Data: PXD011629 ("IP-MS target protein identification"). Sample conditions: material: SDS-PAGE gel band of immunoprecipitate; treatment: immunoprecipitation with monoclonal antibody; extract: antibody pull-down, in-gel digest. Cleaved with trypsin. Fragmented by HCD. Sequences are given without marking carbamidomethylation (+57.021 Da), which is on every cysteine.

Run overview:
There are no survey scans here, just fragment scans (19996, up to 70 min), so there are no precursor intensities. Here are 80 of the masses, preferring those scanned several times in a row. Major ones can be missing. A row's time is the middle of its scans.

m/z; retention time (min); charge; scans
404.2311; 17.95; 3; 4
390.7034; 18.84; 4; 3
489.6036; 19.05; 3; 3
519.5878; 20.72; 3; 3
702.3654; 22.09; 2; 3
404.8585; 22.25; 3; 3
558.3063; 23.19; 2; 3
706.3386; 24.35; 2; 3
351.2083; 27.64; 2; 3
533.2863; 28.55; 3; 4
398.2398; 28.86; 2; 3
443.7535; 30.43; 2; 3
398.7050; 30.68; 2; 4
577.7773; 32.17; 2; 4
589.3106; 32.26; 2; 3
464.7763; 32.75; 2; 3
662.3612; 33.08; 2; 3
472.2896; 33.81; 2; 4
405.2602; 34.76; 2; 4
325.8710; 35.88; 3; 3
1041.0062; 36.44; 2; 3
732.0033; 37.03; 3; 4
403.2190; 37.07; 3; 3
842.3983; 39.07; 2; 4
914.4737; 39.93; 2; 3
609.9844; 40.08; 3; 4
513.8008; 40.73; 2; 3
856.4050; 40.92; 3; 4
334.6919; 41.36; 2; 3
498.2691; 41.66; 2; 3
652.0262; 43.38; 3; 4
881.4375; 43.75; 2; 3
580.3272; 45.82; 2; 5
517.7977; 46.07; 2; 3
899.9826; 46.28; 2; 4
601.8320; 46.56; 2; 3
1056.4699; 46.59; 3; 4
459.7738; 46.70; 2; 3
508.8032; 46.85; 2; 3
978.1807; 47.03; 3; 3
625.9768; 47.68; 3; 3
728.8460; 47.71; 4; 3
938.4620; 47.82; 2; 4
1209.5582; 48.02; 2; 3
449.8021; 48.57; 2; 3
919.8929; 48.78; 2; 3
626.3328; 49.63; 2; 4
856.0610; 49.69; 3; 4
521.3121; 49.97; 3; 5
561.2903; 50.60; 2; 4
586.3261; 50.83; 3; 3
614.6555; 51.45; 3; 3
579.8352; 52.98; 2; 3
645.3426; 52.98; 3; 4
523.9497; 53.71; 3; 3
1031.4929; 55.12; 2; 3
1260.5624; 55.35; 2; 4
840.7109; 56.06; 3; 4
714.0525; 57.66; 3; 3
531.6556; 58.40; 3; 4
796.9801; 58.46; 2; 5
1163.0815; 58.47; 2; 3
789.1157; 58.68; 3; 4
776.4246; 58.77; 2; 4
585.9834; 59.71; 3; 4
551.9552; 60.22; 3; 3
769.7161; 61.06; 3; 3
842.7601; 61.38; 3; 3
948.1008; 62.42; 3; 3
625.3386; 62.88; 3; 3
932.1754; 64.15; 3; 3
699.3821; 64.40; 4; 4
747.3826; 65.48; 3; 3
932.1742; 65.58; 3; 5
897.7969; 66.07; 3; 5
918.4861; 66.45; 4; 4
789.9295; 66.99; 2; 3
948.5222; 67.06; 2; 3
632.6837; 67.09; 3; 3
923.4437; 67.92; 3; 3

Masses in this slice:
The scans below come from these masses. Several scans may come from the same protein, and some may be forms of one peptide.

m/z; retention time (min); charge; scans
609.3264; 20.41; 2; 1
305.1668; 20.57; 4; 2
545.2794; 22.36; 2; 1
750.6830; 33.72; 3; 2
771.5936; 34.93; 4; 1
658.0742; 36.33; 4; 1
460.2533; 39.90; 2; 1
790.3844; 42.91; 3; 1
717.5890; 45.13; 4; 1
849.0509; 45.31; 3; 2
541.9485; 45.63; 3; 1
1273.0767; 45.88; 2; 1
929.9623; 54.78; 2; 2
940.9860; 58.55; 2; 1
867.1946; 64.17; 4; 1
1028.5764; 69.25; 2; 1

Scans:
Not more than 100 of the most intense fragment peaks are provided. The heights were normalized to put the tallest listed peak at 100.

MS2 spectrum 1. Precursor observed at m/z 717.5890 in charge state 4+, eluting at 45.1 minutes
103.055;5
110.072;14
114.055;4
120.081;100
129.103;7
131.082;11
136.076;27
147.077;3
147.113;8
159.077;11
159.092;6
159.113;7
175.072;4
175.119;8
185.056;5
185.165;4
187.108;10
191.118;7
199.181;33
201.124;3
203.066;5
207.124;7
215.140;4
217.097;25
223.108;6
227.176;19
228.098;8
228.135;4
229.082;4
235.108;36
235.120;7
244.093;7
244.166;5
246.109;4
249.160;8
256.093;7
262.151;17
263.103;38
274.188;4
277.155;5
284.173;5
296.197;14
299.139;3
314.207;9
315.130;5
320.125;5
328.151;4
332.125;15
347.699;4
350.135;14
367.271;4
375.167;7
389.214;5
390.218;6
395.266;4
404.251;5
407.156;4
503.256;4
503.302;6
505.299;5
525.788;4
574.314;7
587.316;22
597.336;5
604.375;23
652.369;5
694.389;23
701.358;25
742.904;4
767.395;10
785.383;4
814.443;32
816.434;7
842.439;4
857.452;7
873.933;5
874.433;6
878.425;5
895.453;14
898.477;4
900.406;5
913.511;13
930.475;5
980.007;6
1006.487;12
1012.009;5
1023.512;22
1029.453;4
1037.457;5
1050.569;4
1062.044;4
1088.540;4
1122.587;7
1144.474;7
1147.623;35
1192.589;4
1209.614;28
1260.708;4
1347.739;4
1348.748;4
Interpretation: FDSASSSYYLDM[+15.9949]HSLPHVINPVESR [confident, 99%]
Protein: GPI-anchor transamidase component PIGS (PIGS, Q96S52, Homo sapiens)
Labelled peaks:
  120.081 imm(F)
  263.103 b2
  235.108 a2
  1147.623 y10
  814.443 y7
  136.076 imm(Y)
  701.358 y6
  587.316 y5
  262.151 y2
  332.125 b3-H2O
  110.072 imm(H)
  350.135 b3
  913.511 y8
  159.077 int SA
  131.082 int SA-CO
  175.119 y1
  249.160 int YL-CO
  228.098 int SAS-H2O
  207.124 int PH-CO
  574.314 y10++
  235.120 int PH
  874.433 y15++ M+1
  980.007 y17-CH4SO++
  185.056 int DS-H2O
  873.933 y15++
  930.475 y16++
  203.066 int DS
  1012.009 y17++
  277.155 int YL
  898.477 y16-CH4SO++
  246.109 int SAS
  525.788 y9++
  1260.708 y11
  1348.748 y12 M+1
  175.072 int SS
  1050.569 y9
  1347.739 y12
  228.135 int IN
  742.904 y13++
  201.124 int SL
  147.077 int SS-CO

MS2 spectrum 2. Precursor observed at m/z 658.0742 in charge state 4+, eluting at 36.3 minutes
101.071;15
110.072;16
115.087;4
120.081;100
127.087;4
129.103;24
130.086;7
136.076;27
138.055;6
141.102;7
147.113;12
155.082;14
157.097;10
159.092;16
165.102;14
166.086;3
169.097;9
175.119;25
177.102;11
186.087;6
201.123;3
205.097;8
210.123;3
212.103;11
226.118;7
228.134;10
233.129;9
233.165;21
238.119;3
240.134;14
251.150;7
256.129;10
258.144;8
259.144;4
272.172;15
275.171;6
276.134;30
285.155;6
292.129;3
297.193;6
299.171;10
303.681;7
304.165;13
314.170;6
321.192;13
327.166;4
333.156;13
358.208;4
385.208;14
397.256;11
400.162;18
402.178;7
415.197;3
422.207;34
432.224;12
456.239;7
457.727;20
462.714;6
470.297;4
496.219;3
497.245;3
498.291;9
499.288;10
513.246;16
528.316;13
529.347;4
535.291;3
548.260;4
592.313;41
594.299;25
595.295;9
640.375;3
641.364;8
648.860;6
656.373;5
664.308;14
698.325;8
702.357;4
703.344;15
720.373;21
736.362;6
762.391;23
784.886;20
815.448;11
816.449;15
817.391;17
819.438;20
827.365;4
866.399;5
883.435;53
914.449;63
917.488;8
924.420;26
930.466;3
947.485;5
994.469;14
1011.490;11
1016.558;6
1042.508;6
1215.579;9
Interpretation: TLHGNAPAPGTPAASGWQPPTYHSGR at M+1 [probable, 90%]
Protein: Zinc finger CCCH domain-containing protein 3 (ZC3H3, Q8IXZ2, Homo sapiens)
Labelled peaks:
  914.449 y8
  136.076 imm(Y)
  175.119 y1
  594.299 b6
  762.391 b8
  784.886 b17-H2O++
  457.727 y8++
  817.391 y7
  159.092 imm(W)
  513.246 y9-NH3++
  110.072 imm(H)
  101.071 imm(Q)
  240.134 int APA
  256.129 int PGT
  226.118 int APG
  402.178 int TYH
  1042.508 y9
  327.166 int APGT
  238.119 int PGT-H2O

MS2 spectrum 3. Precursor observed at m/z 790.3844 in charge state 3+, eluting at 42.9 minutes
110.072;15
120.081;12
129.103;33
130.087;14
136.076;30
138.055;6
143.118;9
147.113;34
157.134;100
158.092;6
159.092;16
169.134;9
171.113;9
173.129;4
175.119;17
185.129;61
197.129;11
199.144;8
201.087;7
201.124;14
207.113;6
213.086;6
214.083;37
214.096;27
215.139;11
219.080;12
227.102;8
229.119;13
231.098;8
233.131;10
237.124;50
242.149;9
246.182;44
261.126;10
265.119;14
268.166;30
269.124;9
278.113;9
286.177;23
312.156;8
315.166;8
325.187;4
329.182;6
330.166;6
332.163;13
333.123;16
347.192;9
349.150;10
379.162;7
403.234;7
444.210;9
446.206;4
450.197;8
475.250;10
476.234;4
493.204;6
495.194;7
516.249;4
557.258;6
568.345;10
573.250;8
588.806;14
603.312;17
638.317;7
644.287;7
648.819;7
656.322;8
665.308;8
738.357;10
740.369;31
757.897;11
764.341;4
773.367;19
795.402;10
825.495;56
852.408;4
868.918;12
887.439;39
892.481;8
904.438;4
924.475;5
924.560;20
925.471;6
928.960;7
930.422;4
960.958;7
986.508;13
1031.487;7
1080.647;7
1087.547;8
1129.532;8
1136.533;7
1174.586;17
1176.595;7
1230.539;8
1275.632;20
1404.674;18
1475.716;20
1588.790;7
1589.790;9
Interpretation: AITYNAM[+15.9949]LAETSTVFHQNDVK [confident, 99%]
Protein: Transmembrane protein 70, mitochondrial (TMEM70, Q9BUB7, Homo sapiens)
Labelled peaks:
  157.134 a2
  185.129 b2
  237.124 int TY-CO
  246.182 y2
  887.439 y7
  147.113 y1
  129.103 y1-H2O
  740.369 y6
  136.076 imm(Y)
  268.166 b3-H2O
  286.177 b3
  1475.716 y13
  1275.632 y11
  1404.674 y12
  1174.586 y10
  603.312 y5
  333.123 int NAM[+15.9949]
  110.072 imm(H)
  130.087 y1-NH3
  201.124 int TV
  265.119 int TY
  986.508 y8
  332.163 int AM[+15.9949]L
  219.080 int AM[+15.9949]
  120.081 imm(F)
  215.139 int IT
  197.129 int IT-H2O
  233.131 int M[+15.9949]L-CO
  261.126 int M[+15.9949]L
  738.357 y13++
  475.250 y4
  349.150 int YNA
  1589.790 y14 M+1
  278.113 int YN
  450.197 int TYNA
  231.098 int ET
  1087.547 y9
  495.194 int HQND
  379.162 int TYN
  638.317 y11++
  201.087 int AE
  1588.790 y14
  960.958 y17++
  928.960 y17-CH4SO++
  213.086 int ET-H2O
  173.129 int TV-CO
  446.206 int NAM[+15.9949]L

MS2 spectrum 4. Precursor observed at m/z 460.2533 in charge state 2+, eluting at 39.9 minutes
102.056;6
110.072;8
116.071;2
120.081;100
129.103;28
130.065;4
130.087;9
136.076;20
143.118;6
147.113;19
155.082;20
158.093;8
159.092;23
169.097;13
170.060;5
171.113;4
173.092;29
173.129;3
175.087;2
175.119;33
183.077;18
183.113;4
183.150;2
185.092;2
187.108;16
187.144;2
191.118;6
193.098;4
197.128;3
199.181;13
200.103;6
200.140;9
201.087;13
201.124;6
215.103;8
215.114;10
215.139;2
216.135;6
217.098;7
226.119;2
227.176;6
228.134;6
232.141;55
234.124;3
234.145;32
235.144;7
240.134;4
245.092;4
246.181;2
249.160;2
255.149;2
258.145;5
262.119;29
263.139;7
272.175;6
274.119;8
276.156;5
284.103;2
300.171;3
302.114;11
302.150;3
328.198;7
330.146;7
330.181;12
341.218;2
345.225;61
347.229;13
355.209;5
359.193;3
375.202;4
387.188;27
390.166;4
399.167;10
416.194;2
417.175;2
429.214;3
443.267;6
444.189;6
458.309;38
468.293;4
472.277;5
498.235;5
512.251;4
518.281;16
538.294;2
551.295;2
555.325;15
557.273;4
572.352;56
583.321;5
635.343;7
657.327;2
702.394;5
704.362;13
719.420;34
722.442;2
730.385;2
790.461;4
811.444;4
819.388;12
Interpretation: EAFNIIGR [confident, 99%]
Protein: GPI-anchor transamidase component PIGS (PIGS, Q96S52, Homo sapiens)
Labelled peaks:
  120.081 imm(F)
  345.225 y3
  572.352 y5
  232.141 y2
  458.309 y4
  719.420 y6
  175.119 y1
  262.119 int FN
  173.092 a2
  183.077 b2-H2O
  555.325 y5-NH3
  199.181 int II-CO
  201.087 b2
  215.114 y2-NH3
  200.140 int NI-CO
  158.093 y1-NH3
  330.146 b3-H2O
  328.198 y3-NH3
  444.189 b4-H2O
  228.134 int NI
  102.056 a1
  227.176 int II
  143.118 int IG-CO
  702.394 y6-NH3
  375.202 int FNI
  557.273 b5-H2O
  171.113 int IG
  790.461 y7
  234.124 int FN-CO
  341.218 int NII

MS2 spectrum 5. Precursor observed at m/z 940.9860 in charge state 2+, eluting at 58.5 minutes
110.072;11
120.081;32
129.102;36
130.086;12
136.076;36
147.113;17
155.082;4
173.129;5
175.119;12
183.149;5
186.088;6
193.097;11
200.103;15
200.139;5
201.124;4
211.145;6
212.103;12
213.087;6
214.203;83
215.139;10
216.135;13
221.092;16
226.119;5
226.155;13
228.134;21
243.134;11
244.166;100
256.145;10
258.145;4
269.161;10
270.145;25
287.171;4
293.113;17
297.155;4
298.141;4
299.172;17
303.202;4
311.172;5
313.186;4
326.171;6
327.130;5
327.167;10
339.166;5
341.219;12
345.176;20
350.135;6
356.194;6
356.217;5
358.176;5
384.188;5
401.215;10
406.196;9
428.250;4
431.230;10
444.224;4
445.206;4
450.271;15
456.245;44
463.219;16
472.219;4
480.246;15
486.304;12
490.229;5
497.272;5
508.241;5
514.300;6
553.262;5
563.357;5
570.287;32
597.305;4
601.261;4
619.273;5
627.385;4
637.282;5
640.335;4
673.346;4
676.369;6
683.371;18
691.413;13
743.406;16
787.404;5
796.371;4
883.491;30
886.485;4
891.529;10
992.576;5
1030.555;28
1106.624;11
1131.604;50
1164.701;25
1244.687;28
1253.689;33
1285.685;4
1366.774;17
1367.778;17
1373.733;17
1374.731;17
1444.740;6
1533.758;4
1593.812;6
Interpretation: SSLGYEITFSLLNPDPK [confident, 99%]
Protein: GPI-anchor transamidase component PIGS (PIGS, Q96S52, Homo sapiens)
Labelled peaks:
  244.166 y2
  1131.604 y10
  456.245 y4
  129.102 y1-H2O
  136.076 imm(Y)
  120.081 imm(F)
  570.287 y5
  883.491 y8
  1244.687 y11
  1030.555 y9
  270.145 b3-H2O
  228.134 int LN
  345.176 b4
  683.371 y6
  1374.731 y12 M+1
  1373.733 y12
  293.113 int YE
  147.113 y1
  221.092 int GY
  463.219 int LGYE
  480.246 a5
  226.155 y2-H2O
  212.103 int NP
  130.086 y1-NH3
  341.219 int LLN
  193.097 int GY-CO
  243.134 int EI
  327.167 b4-H2O
  215.139 int IT
  406.196 int YEI
  1593.812 y14
  350.135 int GYE
  213.087 int PD
  200.139 int LN-CO
  173.129 int SL-CO
  327.130 int NPD
  553.262 y5-NH3
  619.273 b6-H2O
  508.241 b5
  637.282 b6
  490.229 b5-H2O
  428.250 int SLLN
  201.124 int SL
  258.145 int SLG

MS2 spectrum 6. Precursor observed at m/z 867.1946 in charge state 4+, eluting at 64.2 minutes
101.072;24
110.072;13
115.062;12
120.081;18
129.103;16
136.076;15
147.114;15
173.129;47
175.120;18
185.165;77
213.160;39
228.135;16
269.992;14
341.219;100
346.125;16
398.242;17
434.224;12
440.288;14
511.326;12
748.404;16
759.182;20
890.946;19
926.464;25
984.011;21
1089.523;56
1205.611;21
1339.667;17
Interpretation: IVQVAQAM[+15.9949]SLTEDVLAAALADHLPEDKWSAEK [probable, 90%]
Protein: GPI-anchor transamidase component PIGS (PIGS, Q96S52, Homo sapiens)
Labelled peaks:
  341.219 b3
  185.165 a2
  1089.523 y9
  213.160 b2
  926.464 y17++
  101.072 imm(Q)
  890.946 y16++
  398.242 int VQVA
  1339.667 y11
  129.103 y1-H2O
  228.135 int VQ
  748.404 y6
  346.125 int TED
  147.114 y1
  440.288 b4
  110.072 imm(H)
  511.326 b5
  434.224 y4

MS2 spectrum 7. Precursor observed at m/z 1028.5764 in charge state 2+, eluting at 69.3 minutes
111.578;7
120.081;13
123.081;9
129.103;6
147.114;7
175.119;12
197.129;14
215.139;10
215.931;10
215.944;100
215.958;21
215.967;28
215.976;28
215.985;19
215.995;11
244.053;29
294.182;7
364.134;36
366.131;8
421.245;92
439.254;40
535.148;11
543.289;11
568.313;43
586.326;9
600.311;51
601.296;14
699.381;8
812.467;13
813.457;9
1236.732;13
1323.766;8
Interpretation: [-17.0265]-QIITFFSPLTILVGPNGAGK [probable, 90%]
Protein: DNA repair protein RAD50 (RAD50, Q92878, Homo sapiens)
Labelled peaks:
  421.245 b4-H2O
  600.311 y7
  568.313 b5-H2O
  439.254 b4
  197.129 a2
  812.467 y9
  120.081 imm(F)
  1236.732 y13
  543.289 y6
  215.139 int IT
  586.326 b5
  699.381 y8
  1323.766 y14
  147.114 y1
  129.103 y1-H2O

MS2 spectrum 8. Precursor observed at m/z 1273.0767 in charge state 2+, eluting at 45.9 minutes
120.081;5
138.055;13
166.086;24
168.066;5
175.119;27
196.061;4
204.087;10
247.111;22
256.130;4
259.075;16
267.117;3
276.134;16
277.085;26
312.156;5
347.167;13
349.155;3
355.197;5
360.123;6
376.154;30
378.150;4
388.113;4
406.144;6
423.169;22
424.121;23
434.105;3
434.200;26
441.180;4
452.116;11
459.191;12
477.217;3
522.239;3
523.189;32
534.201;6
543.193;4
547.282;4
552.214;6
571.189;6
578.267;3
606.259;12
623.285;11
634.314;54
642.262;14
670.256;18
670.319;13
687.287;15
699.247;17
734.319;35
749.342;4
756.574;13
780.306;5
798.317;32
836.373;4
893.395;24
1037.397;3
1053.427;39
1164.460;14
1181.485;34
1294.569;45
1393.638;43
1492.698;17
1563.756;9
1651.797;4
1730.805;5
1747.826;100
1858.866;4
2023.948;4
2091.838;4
Interpretation: VM[+15.9949]EM[+15.9949]FQPSAVVLQCGSDSLSGDR [confident, 99%]
Protein: Histone deacetylase 1 (HDAC1, Q13547, Homo sapiens)
Labelled peaks:
  1747.826 y17
  634.314 y6
  1294.569 y12
  1393.638 y13
  1053.427 b9
  734.319 b6-CH4SO
  1181.485 y11
  798.317 b6
  523.189 b4
  376.154 b3
  175.119 y1
  277.085 int M[+15.9949]E
  434.200 y4
  893.395 y9
  424.121 int M[+15.9949]EM[+15.9949]
  247.111 b2
  423.169 int M[+15.9949]FQ
  670.256 b5
  276.134 int FQ
  259.075 int M[+15.9949]E-H2O
  1164.460 y11-NH3
  642.262 a5
  347.167 y3
  606.259 b5-CH4SO
  459.191 b4-CH4SO
  571.189 int M[+15.9949]EM[+15.9949]F
  552.214 int EM[+15.9949]FQ
  1730.805 y17-NH3
  120.081 imm(F)
  312.156 b3-CH4SO
  355.197 int PSAV
  780.306 b6-H2O
  256.130 int PSA
  1858.866 y18-NH3
  547.282 y5
  749.342 y7
  836.373 y8

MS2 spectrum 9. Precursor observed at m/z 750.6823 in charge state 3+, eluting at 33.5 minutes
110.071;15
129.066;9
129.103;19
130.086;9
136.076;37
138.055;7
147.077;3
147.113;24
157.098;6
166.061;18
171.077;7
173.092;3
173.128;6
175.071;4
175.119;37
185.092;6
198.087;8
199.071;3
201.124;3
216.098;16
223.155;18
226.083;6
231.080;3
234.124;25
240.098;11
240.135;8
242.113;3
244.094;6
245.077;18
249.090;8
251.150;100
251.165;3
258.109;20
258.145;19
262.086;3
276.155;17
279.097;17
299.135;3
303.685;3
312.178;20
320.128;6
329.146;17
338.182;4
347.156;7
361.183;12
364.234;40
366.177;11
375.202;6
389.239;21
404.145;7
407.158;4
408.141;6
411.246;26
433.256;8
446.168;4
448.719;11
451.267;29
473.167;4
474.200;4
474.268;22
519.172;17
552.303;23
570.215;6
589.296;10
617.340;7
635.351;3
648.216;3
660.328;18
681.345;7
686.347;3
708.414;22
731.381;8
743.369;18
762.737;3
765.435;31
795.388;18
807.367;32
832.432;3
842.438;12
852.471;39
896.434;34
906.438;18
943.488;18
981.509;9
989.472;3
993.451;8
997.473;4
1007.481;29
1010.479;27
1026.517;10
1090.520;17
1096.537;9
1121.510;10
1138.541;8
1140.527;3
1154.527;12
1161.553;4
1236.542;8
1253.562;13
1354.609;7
Interpretation: LHISPSNM[+15.9949]TN[+0.9840]QNTNEYLEK [confident, 98%]
Protein: Histone deacetylase 1 (HDAC1, Q13547, Homo sapiens)
Labelled peaks:
  251.150 b2
  364.234 b3
  136.076 imm(Y)
  896.434 b8
  451.267 b4
  1010.479 y8
  147.113 y1
  552.303 y4
  389.239 y3
  258.145 y2-H2O
  129.103 y1-H2O
  223.155 a2
  795.388 y6
  276.155 y2
  216.098 int NT
  110.071 imm(H)
  1253.562 y10
  448.719 b8++
  1121.510 y9-NH3
  130.086 y1-NH3
  198.087 int NT-H2O
  993.451 y8-NH3
  433.256 b4-H2O
  1236.542 y10-NH3
  249.090 int M[+15.9949]T
  731.381 b7-H2O
  1138.541 y9
  681.345 y5
  617.340 b6-H2O
  1354.609 b12
  244.094 int N[+0.9840]Q
  375.202 b7++
  157.098 int SP-CO
  185.092 int SP
  173.128 int IS-CO
  446.168 int PSNM[+15.9949]
  338.182 int HIS
  407.158 int NEY
  997.473 b9
  262.086 int NM[+15.9949]
  299.135 int PSN
  231.080 int M[+15.9949]T-H2O
  201.124 int IS
  832.432 b8-CH4SO
  635.351 b6

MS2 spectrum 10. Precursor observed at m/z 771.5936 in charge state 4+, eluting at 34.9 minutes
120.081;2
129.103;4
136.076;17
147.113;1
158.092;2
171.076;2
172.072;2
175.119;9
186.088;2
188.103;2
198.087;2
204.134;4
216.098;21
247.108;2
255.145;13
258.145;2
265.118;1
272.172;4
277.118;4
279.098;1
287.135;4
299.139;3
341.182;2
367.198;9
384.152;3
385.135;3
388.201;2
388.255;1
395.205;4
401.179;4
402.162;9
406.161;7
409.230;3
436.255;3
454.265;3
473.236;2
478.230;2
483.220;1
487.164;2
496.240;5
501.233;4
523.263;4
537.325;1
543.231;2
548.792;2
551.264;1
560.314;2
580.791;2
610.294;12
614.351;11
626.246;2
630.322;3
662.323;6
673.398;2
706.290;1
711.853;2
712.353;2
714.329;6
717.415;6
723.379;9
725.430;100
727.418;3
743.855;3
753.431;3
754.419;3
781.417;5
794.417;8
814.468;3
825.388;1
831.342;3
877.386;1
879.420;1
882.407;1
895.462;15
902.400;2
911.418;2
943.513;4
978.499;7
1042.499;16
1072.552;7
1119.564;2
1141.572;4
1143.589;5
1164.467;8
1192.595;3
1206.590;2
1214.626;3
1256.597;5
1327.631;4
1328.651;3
Interpretation: KVCYYYDGDVGNYYYGQGHPM[+15.9949]KPHR [confident, 98%]
Protein: Histone deacetylase 1 (HDAC1, Q13547, Homo sapiens)
Labelled peaks:
  136.076 imm(Y)
  175.119 y1
  1164.467 b9
  662.323 y11++
  714.329 b5
  717.415 y6-CH4SO
  496.240 y12+++
  781.417 y6
  743.855 y12++
  409.230 y3
  630.322 y11-CH4SO++
  712.353 y12-CH4SO++ M+1
  580.791 y10++
  548.792 y10-CH4SO++
  711.853 y12-CH4SO++
  158.092 y1-NH3
  902.400 y15-NH3++
  388.201 b3
  551.264 b4
  537.325 y4
  877.386 b6
  825.388 y13++
  882.407 y14++
Likely also present: NTNAAEESLPEIQK/2 at m/z 772.38, with y1 147.113, b2 216.098, y3 388.255, b4 401.179, y5 614.351, y7 814.468, y8 943.513, y9 1072.552, y10 1143.589, y11 1214.626

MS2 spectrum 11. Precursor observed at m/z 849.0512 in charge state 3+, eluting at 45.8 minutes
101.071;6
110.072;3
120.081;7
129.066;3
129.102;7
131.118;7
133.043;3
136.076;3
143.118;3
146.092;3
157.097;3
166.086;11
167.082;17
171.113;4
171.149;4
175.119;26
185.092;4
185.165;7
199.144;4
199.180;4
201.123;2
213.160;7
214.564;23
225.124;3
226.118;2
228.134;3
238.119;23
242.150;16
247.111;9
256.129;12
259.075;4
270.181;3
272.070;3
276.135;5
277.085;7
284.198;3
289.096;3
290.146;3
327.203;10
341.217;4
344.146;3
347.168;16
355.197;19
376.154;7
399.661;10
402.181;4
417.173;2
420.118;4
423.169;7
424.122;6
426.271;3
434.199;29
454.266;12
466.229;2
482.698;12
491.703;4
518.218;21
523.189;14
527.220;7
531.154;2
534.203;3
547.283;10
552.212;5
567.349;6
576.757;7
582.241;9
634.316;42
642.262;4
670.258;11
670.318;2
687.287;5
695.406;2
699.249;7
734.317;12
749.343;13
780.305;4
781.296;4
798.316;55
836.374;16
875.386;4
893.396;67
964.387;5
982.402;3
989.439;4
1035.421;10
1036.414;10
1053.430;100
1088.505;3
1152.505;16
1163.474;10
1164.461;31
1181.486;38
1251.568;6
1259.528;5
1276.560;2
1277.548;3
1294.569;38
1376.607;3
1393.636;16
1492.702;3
Same neutral mass as scan 8, at another charge and at about the same time. Recurring here: scan 8's y5, y6, y7, y8, y9, y11, y12 and y13.
Interpretation: VM[+15.9949]EM[+15.9949]FQPSAVVLQCGSDSLSGDR [confident, 99%]
Protein: Histone deacetylase 1 (HDAC1, Q13547, Homo sapiens)
Labelled peaks:
  1053.430 b9
  893.396 y9
  798.316 b6
  634.316 y6
  1294.569 y12
  1181.486 y11
  1164.461 y11-NH3
  434.199 y4
  175.119 y1
  238.119 int PSA-H2O
  355.197 int PSAV
  167.082 int PS-H2O
  1152.505 b10
  347.168 y3
  242.150 int LQ
  836.374 y8
  1393.636 y13
  523.189 b4
  749.343 y7
  256.129 int PSA
  454.266 int PSAVV
  734.317 b6-CH4SO
  670.258 b5
  1036.414 b9-NH3
  1035.421 b9-H2O
  547.283 y5
  1163.474 y11-H2O
  247.111 b2
  582.241 y11-H2O++
  120.081 imm(F)
  213.160 int VL
  185.165 int VL-CO
  277.085 int M[+15.9949]E
  423.169 int M[+15.9949]FQ
  527.220 y10++
  376.154 b3
  101.071 imm(Q)
  1251.568 b11
  424.122 int M[+15.9949]EM[+15.9949]
  567.349 int PSAVVL
  552.212 int EM[+15.9949]FQ
  964.387 b8-H2O
  276.135 int FQ
  989.439 b9-CH4SO
  185.092 int PS
  171.149 int VV-CO
  199.144 int VV
  259.075 int M[+15.9949]E-H2O
  642.262 a5
  875.386 y9-H2O
  780.305 b6-H2O
  402.181 int LQC
  171.113 int AV
  781.296 b6-NH3
  341.217 int VLQ
  420.118 int CGSD
  289.096 int QC
  1277.548 y12-NH3
  1088.505 b10-CH4SO
  290.146 y2
  1376.607 y13-NH3
  270.181 int AVV
  133.043 imm(C(cam))
  143.118 int AV-CO
  982.402 b8
  157.097 int PS-CO
  417.173 y4-NH3
  1276.560 y12-H2O
  201.123 int SL
  226.118 int QP

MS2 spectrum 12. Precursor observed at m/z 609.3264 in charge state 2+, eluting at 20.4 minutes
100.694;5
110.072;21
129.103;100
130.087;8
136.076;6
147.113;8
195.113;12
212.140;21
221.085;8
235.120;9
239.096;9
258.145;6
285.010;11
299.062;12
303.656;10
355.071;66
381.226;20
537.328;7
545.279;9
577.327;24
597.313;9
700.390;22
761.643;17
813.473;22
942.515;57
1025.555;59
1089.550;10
Interpretation: KM[+15.9949]EIYRPHK [confident, 99%]
Protein: Histone deacetylase 1 (HDAC1, Q13547, Homo sapiens) (or a close relative)
Labelled peaks:
  129.103 y1-H2O
  1025.555 y8-CH4SO
  942.515 y7
  577.327 p-CH4SO++
  700.390 y5
  813.473 y6
  110.072 imm(H)
  212.140 b2-CH4SO
  381.226 y3
  1089.550 y8
  545.279 y8++
  147.113 y1
  130.087 y1-NH3
  537.328 y4
  136.076 imm(Y)

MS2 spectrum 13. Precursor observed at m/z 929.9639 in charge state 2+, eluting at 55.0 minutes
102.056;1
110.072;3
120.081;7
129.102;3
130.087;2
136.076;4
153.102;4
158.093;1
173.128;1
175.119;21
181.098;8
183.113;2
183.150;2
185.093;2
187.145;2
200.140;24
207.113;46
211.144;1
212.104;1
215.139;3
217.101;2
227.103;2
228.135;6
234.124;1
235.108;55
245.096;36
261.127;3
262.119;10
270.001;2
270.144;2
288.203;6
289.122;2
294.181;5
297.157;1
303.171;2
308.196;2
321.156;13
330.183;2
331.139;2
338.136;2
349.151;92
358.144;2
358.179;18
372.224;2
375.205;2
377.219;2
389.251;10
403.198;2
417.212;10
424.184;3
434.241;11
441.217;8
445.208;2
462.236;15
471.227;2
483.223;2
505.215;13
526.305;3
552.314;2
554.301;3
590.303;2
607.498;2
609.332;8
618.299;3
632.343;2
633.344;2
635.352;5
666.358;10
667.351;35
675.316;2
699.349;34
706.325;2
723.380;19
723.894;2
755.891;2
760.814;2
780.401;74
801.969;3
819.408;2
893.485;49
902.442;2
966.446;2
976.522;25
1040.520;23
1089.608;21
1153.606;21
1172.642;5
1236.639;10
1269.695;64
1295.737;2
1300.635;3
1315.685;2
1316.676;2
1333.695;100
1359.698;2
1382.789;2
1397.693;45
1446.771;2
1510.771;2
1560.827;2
Interpretation: SFNLPM[+15.9949]LM[+15.9949]LGGGGYTIR [confident, 99%]
Protein: Histone deacetylase 1 (HDAC1, Q13547, Homo sapiens)
Labelled peaks:
  1333.695 y13-CH4SO
  349.151 b3
  780.401 y8
  235.108 b2
  893.485 y9
  207.113 a2
  1397.693 y13
  245.096 int PM[+15.9949]
  667.351 y13-CH4SO++
  699.349 y13++
  976.522 y10-CH4SO
  200.140 int NL-CO
  1040.520 y10
  175.119 y1
  1153.606 y11
  1089.608 y11-CH4SO
  723.380 y7
  358.179 int LPM[+15.9949]
  462.236 b4
  505.215 int PM[+15.9949]LM[+15.9949]
  321.156 a3
  434.241 a4
  666.358 y6
  389.251 y3
  1236.639 y12-CH4SO
  262.119 int FN
  609.332 y5
  120.081 imm(F)
  288.203 y2
  228.135 int NL
  136.076 imm(Y)
  618.299 int PM[+15.9949]LM[+15.9949]L
  1300.635 y12
  261.127 int M[+15.9949]L
  215.139 int TI
  723.894 y14-CH4SO++
  1446.771 y14-CH4SO
  966.446 b8
  1510.771 y14
  375.205 int FNL
  552.314 y4
  372.224 y3-NH3
  755.891 y14++
  706.325 b6
  183.150 int LP-CO
  445.208 b4-NH3
  217.101 int PM[+15.9949]-CO
  675.316 int PM[+15.9949]LM[+15.9949]LG
  331.139 b3-H2O
  1560.827 y15-CH4SO
  187.145 int TI-CO
  902.442 b8-CH4SO
  819.408 b7
  158.093 y1-NH3
  234.124 int FN-CO
  211.144 int LP

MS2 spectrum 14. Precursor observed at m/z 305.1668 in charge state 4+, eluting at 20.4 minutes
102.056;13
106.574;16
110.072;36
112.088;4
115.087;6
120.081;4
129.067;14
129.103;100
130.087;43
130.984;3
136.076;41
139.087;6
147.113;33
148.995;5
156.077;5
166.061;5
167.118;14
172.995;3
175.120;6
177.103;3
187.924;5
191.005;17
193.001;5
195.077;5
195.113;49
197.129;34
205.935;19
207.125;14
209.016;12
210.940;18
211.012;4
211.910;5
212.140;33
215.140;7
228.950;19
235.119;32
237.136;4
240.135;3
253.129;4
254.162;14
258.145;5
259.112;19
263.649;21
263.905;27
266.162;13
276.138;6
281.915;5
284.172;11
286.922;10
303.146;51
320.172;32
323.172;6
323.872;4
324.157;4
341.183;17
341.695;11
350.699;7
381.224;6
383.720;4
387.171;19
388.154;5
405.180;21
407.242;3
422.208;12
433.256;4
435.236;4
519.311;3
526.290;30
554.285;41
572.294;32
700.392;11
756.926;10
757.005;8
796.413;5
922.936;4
The same neutral mass as scan 12, in a different charge state and at about the same time. The peaks in common include scan 12's y1, y3 and y5.
Interpretation: KM[+15.9949]EIYRPHK [confident, 99%]
Protein: Histone deacetylase 1 (HDAC1, Q13547, Homo sapiens) (or a close relative)
Labelled peaks:
  129.103 y1-H2O
  130.087 y1-NH3
  136.076 imm(Y)
  554.285 int YRPH
  110.072 imm(H)
  147.113 y1
  212.140 b2-CH4SO
  405.180 b3
  387.171 b3-H2O
  259.112 b2-NH3
  341.183 b3-CH4SO
  266.162 y2-H2O
  102.056 imm(E)
  700.392 y5
  284.172 y2
  350.699 y5++
  276.138 b2
  381.224 y3
  388.154 b3-NH3
  112.088 imm(R-NH3)
  433.256 int IYR
  407.242 y6++

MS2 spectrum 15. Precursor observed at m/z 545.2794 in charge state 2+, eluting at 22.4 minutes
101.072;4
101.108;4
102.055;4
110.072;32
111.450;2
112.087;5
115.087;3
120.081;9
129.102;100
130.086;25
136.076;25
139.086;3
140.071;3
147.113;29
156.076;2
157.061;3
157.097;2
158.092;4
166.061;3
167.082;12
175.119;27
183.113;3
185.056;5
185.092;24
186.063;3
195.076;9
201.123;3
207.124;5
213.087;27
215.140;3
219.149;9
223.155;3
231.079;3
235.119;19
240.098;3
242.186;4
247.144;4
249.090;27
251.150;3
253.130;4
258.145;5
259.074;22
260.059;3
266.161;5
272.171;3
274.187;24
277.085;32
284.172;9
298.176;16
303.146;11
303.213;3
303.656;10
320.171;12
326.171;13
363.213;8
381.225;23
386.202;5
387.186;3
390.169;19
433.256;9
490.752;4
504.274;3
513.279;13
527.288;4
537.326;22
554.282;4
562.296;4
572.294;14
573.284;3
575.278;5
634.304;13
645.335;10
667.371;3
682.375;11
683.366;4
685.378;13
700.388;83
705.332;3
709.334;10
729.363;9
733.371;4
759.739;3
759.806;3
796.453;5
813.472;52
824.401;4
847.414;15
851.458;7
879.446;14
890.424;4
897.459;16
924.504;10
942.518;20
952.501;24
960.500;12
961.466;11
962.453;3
Against scan 14, the neutral mass is about 128.09 Da lighter. Recurring here: that scan's y1, y2, y3 and y5. Moved by the same mass: that scan's b3 to 277.085 (b2 here).
Interpretation: M[+15.9949]EIYRPHK [confident, 99%]
Protein: Histone deacetylase 1 (HDAC1, Q13547, Homo sapiens) (or a close relative)
Labelled peaks:
  129.102 y1-H2O
  700.388 y5
  813.472 y6
  110.072 imm(H)
  277.085 b2
  147.113 y1
  249.090 a2
  213.087 b2-CH4SO
  136.076 imm(Y)
  130.086 y1-NH3
  381.225 y3
  537.326 y4
  259.074 b2-H2O
  942.518 y7
  390.169 b3
  879.446 b7-CH4SO
  326.171 b3-CH4SO
  513.279 p-CH4SO++
  709.334 b5
  924.504 y7-H2O
  645.335 b5-CH4SO
  284.172 y2
  433.256 int IYR
  363.213 y3-H2O
  266.161 y2-H2O
  112.087 imm(R-NH3)
  796.453 y6-NH3
  101.108 imm(K)
  683.366 y5-NH3
  554.282 int YRPH
  102.055 imm(E)
  562.296 int EIYR

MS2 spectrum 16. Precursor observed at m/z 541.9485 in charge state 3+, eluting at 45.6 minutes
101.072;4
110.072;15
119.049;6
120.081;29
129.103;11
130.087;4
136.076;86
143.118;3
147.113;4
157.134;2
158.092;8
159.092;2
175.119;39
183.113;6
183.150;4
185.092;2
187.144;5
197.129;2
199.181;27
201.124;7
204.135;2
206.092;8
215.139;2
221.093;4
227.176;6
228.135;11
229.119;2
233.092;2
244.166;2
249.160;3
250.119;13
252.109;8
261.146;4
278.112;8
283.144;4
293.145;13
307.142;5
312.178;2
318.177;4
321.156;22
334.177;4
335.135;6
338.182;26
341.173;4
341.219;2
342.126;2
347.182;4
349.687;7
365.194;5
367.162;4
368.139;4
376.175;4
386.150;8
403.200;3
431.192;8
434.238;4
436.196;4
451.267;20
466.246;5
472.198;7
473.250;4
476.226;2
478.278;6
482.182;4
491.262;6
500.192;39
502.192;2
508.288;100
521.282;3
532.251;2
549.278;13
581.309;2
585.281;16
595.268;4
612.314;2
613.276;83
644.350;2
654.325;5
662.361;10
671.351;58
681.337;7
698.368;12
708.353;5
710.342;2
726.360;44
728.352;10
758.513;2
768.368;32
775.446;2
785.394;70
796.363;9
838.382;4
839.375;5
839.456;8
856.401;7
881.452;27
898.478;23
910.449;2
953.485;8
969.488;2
Interpretation: M[+15.9949]THNLLLNYGLYR [confident, 99%]
Protein: Histone deacetylase 1 (HDAC1, Q13547, Homo sapiens) (or a close relative)
Labelled peaks:
  508.288 y4
  136.076 imm(Y)
  613.276 b5
  785.394 y6
  671.351 y5
  726.360 b6
  175.119 y1
  500.192 b4
  768.368 y6-NH3
  199.181 int LL-CO
  881.452 y7-NH3
  338.182 y2
  898.478 y7
  321.156 y2-NH3
  451.267 y3
  585.281 a5
  110.072 imm(H)
  549.278 b5-CH4SO
  250.119 int NY-CO
  698.368 a6
  228.135 int NL
  662.361 b6-CH4SO
  278.112 int NY
  386.150 b3
  953.485 b8
  252.109 int HN
  158.092 y1-NH3
  472.198 a4
  491.262 y4-NH3
  335.135 int NYG
  227.176 int LL
  478.278 int HNLL
  307.142 b5++
  365.194 int HNL
  708.353 b6-H2O
  654.325 y5-NH3
  436.196 b4-CH4SO
  595.268 b5-H2O
  434.238 y3-NH3
  221.093 a2
  334.177 int YGL
  368.139 b3-H2O
  482.182 b4-H2O
  775.446 b7-CH4SO
  185.092 b2-CH4SO
  341.219 int NLL

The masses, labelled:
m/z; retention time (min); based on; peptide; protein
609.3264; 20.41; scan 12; KM[+15.9949]EIYRPHK; HDAC1 (or a close relative)
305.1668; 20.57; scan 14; KM[+15.9949]EIYRPHK; HDAC1 (or a close relative)
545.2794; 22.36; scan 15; M[+15.9949]EIYRPHK; HDAC1 (or a close relative)
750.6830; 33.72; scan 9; LHISPSNM[+15.9949]TN[+0.9840]QNTNEYLEK; HDAC1
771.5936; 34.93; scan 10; KVCYYYDGDVGNYYYGQGHPM[+15.9949]KPHR; HDAC1
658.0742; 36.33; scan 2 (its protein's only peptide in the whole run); TLHGNAPAPGTPAASGWQPPTYHSGR at M+1; ZC3H3 (rests on one peptide)
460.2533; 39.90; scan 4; EAFNIIGR; PIGS
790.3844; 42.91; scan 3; AITYNAM[+15.9949]LAETSTVFHQNDVK; TMEM70
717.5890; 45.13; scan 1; FDSASSSYYLDM[+15.9949]HSLPHVINPVESR; PIGS
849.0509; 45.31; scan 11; VM[+15.9949]EM[+15.9949]FQPSAVVLQCGSDSLSGDR; HDAC1
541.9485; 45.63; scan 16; M[+15.9949]THNLLLNYGLYR; HDAC1 (or a close relative)
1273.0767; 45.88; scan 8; VM[+15.9949]EM[+15.9949]FQPSAVVLQCGSDSLSGDR; HDAC1
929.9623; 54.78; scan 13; SFNLPM[+15.9949]LM[+15.9949]LGGGGYTIR; HDAC1
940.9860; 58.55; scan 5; SSLGYEITFSLLNPDPK; PIGS
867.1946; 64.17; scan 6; IVQVAQAM[+15.9949]SLTEDVLAAALADHLPEDKWSAEK; PIGS
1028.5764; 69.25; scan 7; [-17.0265]-QIITFFSPLTILVGPNGAGK; RAD50

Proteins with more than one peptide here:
- Scans 1, 4, 5 and 6: 4 peptides of GPI-anchor transamidase component PIGS (PIGS, Q96S52, Homo sapiens). These scans cover residues 177-184, 186-217, 223-239 and 286-310 of its 555 residues.
- Scans 8, 9, 10, 11, 12, 13, 14, 15 and 16: 7 peptides of Histone deacetylase 1 (HDAC1, Q13547, Homo sapiens). These scans cover residues 10-34, 37-58, 248-270, 290-306 and 343-361 of its 482 residues. 3 of the peptides could also come from a close relative.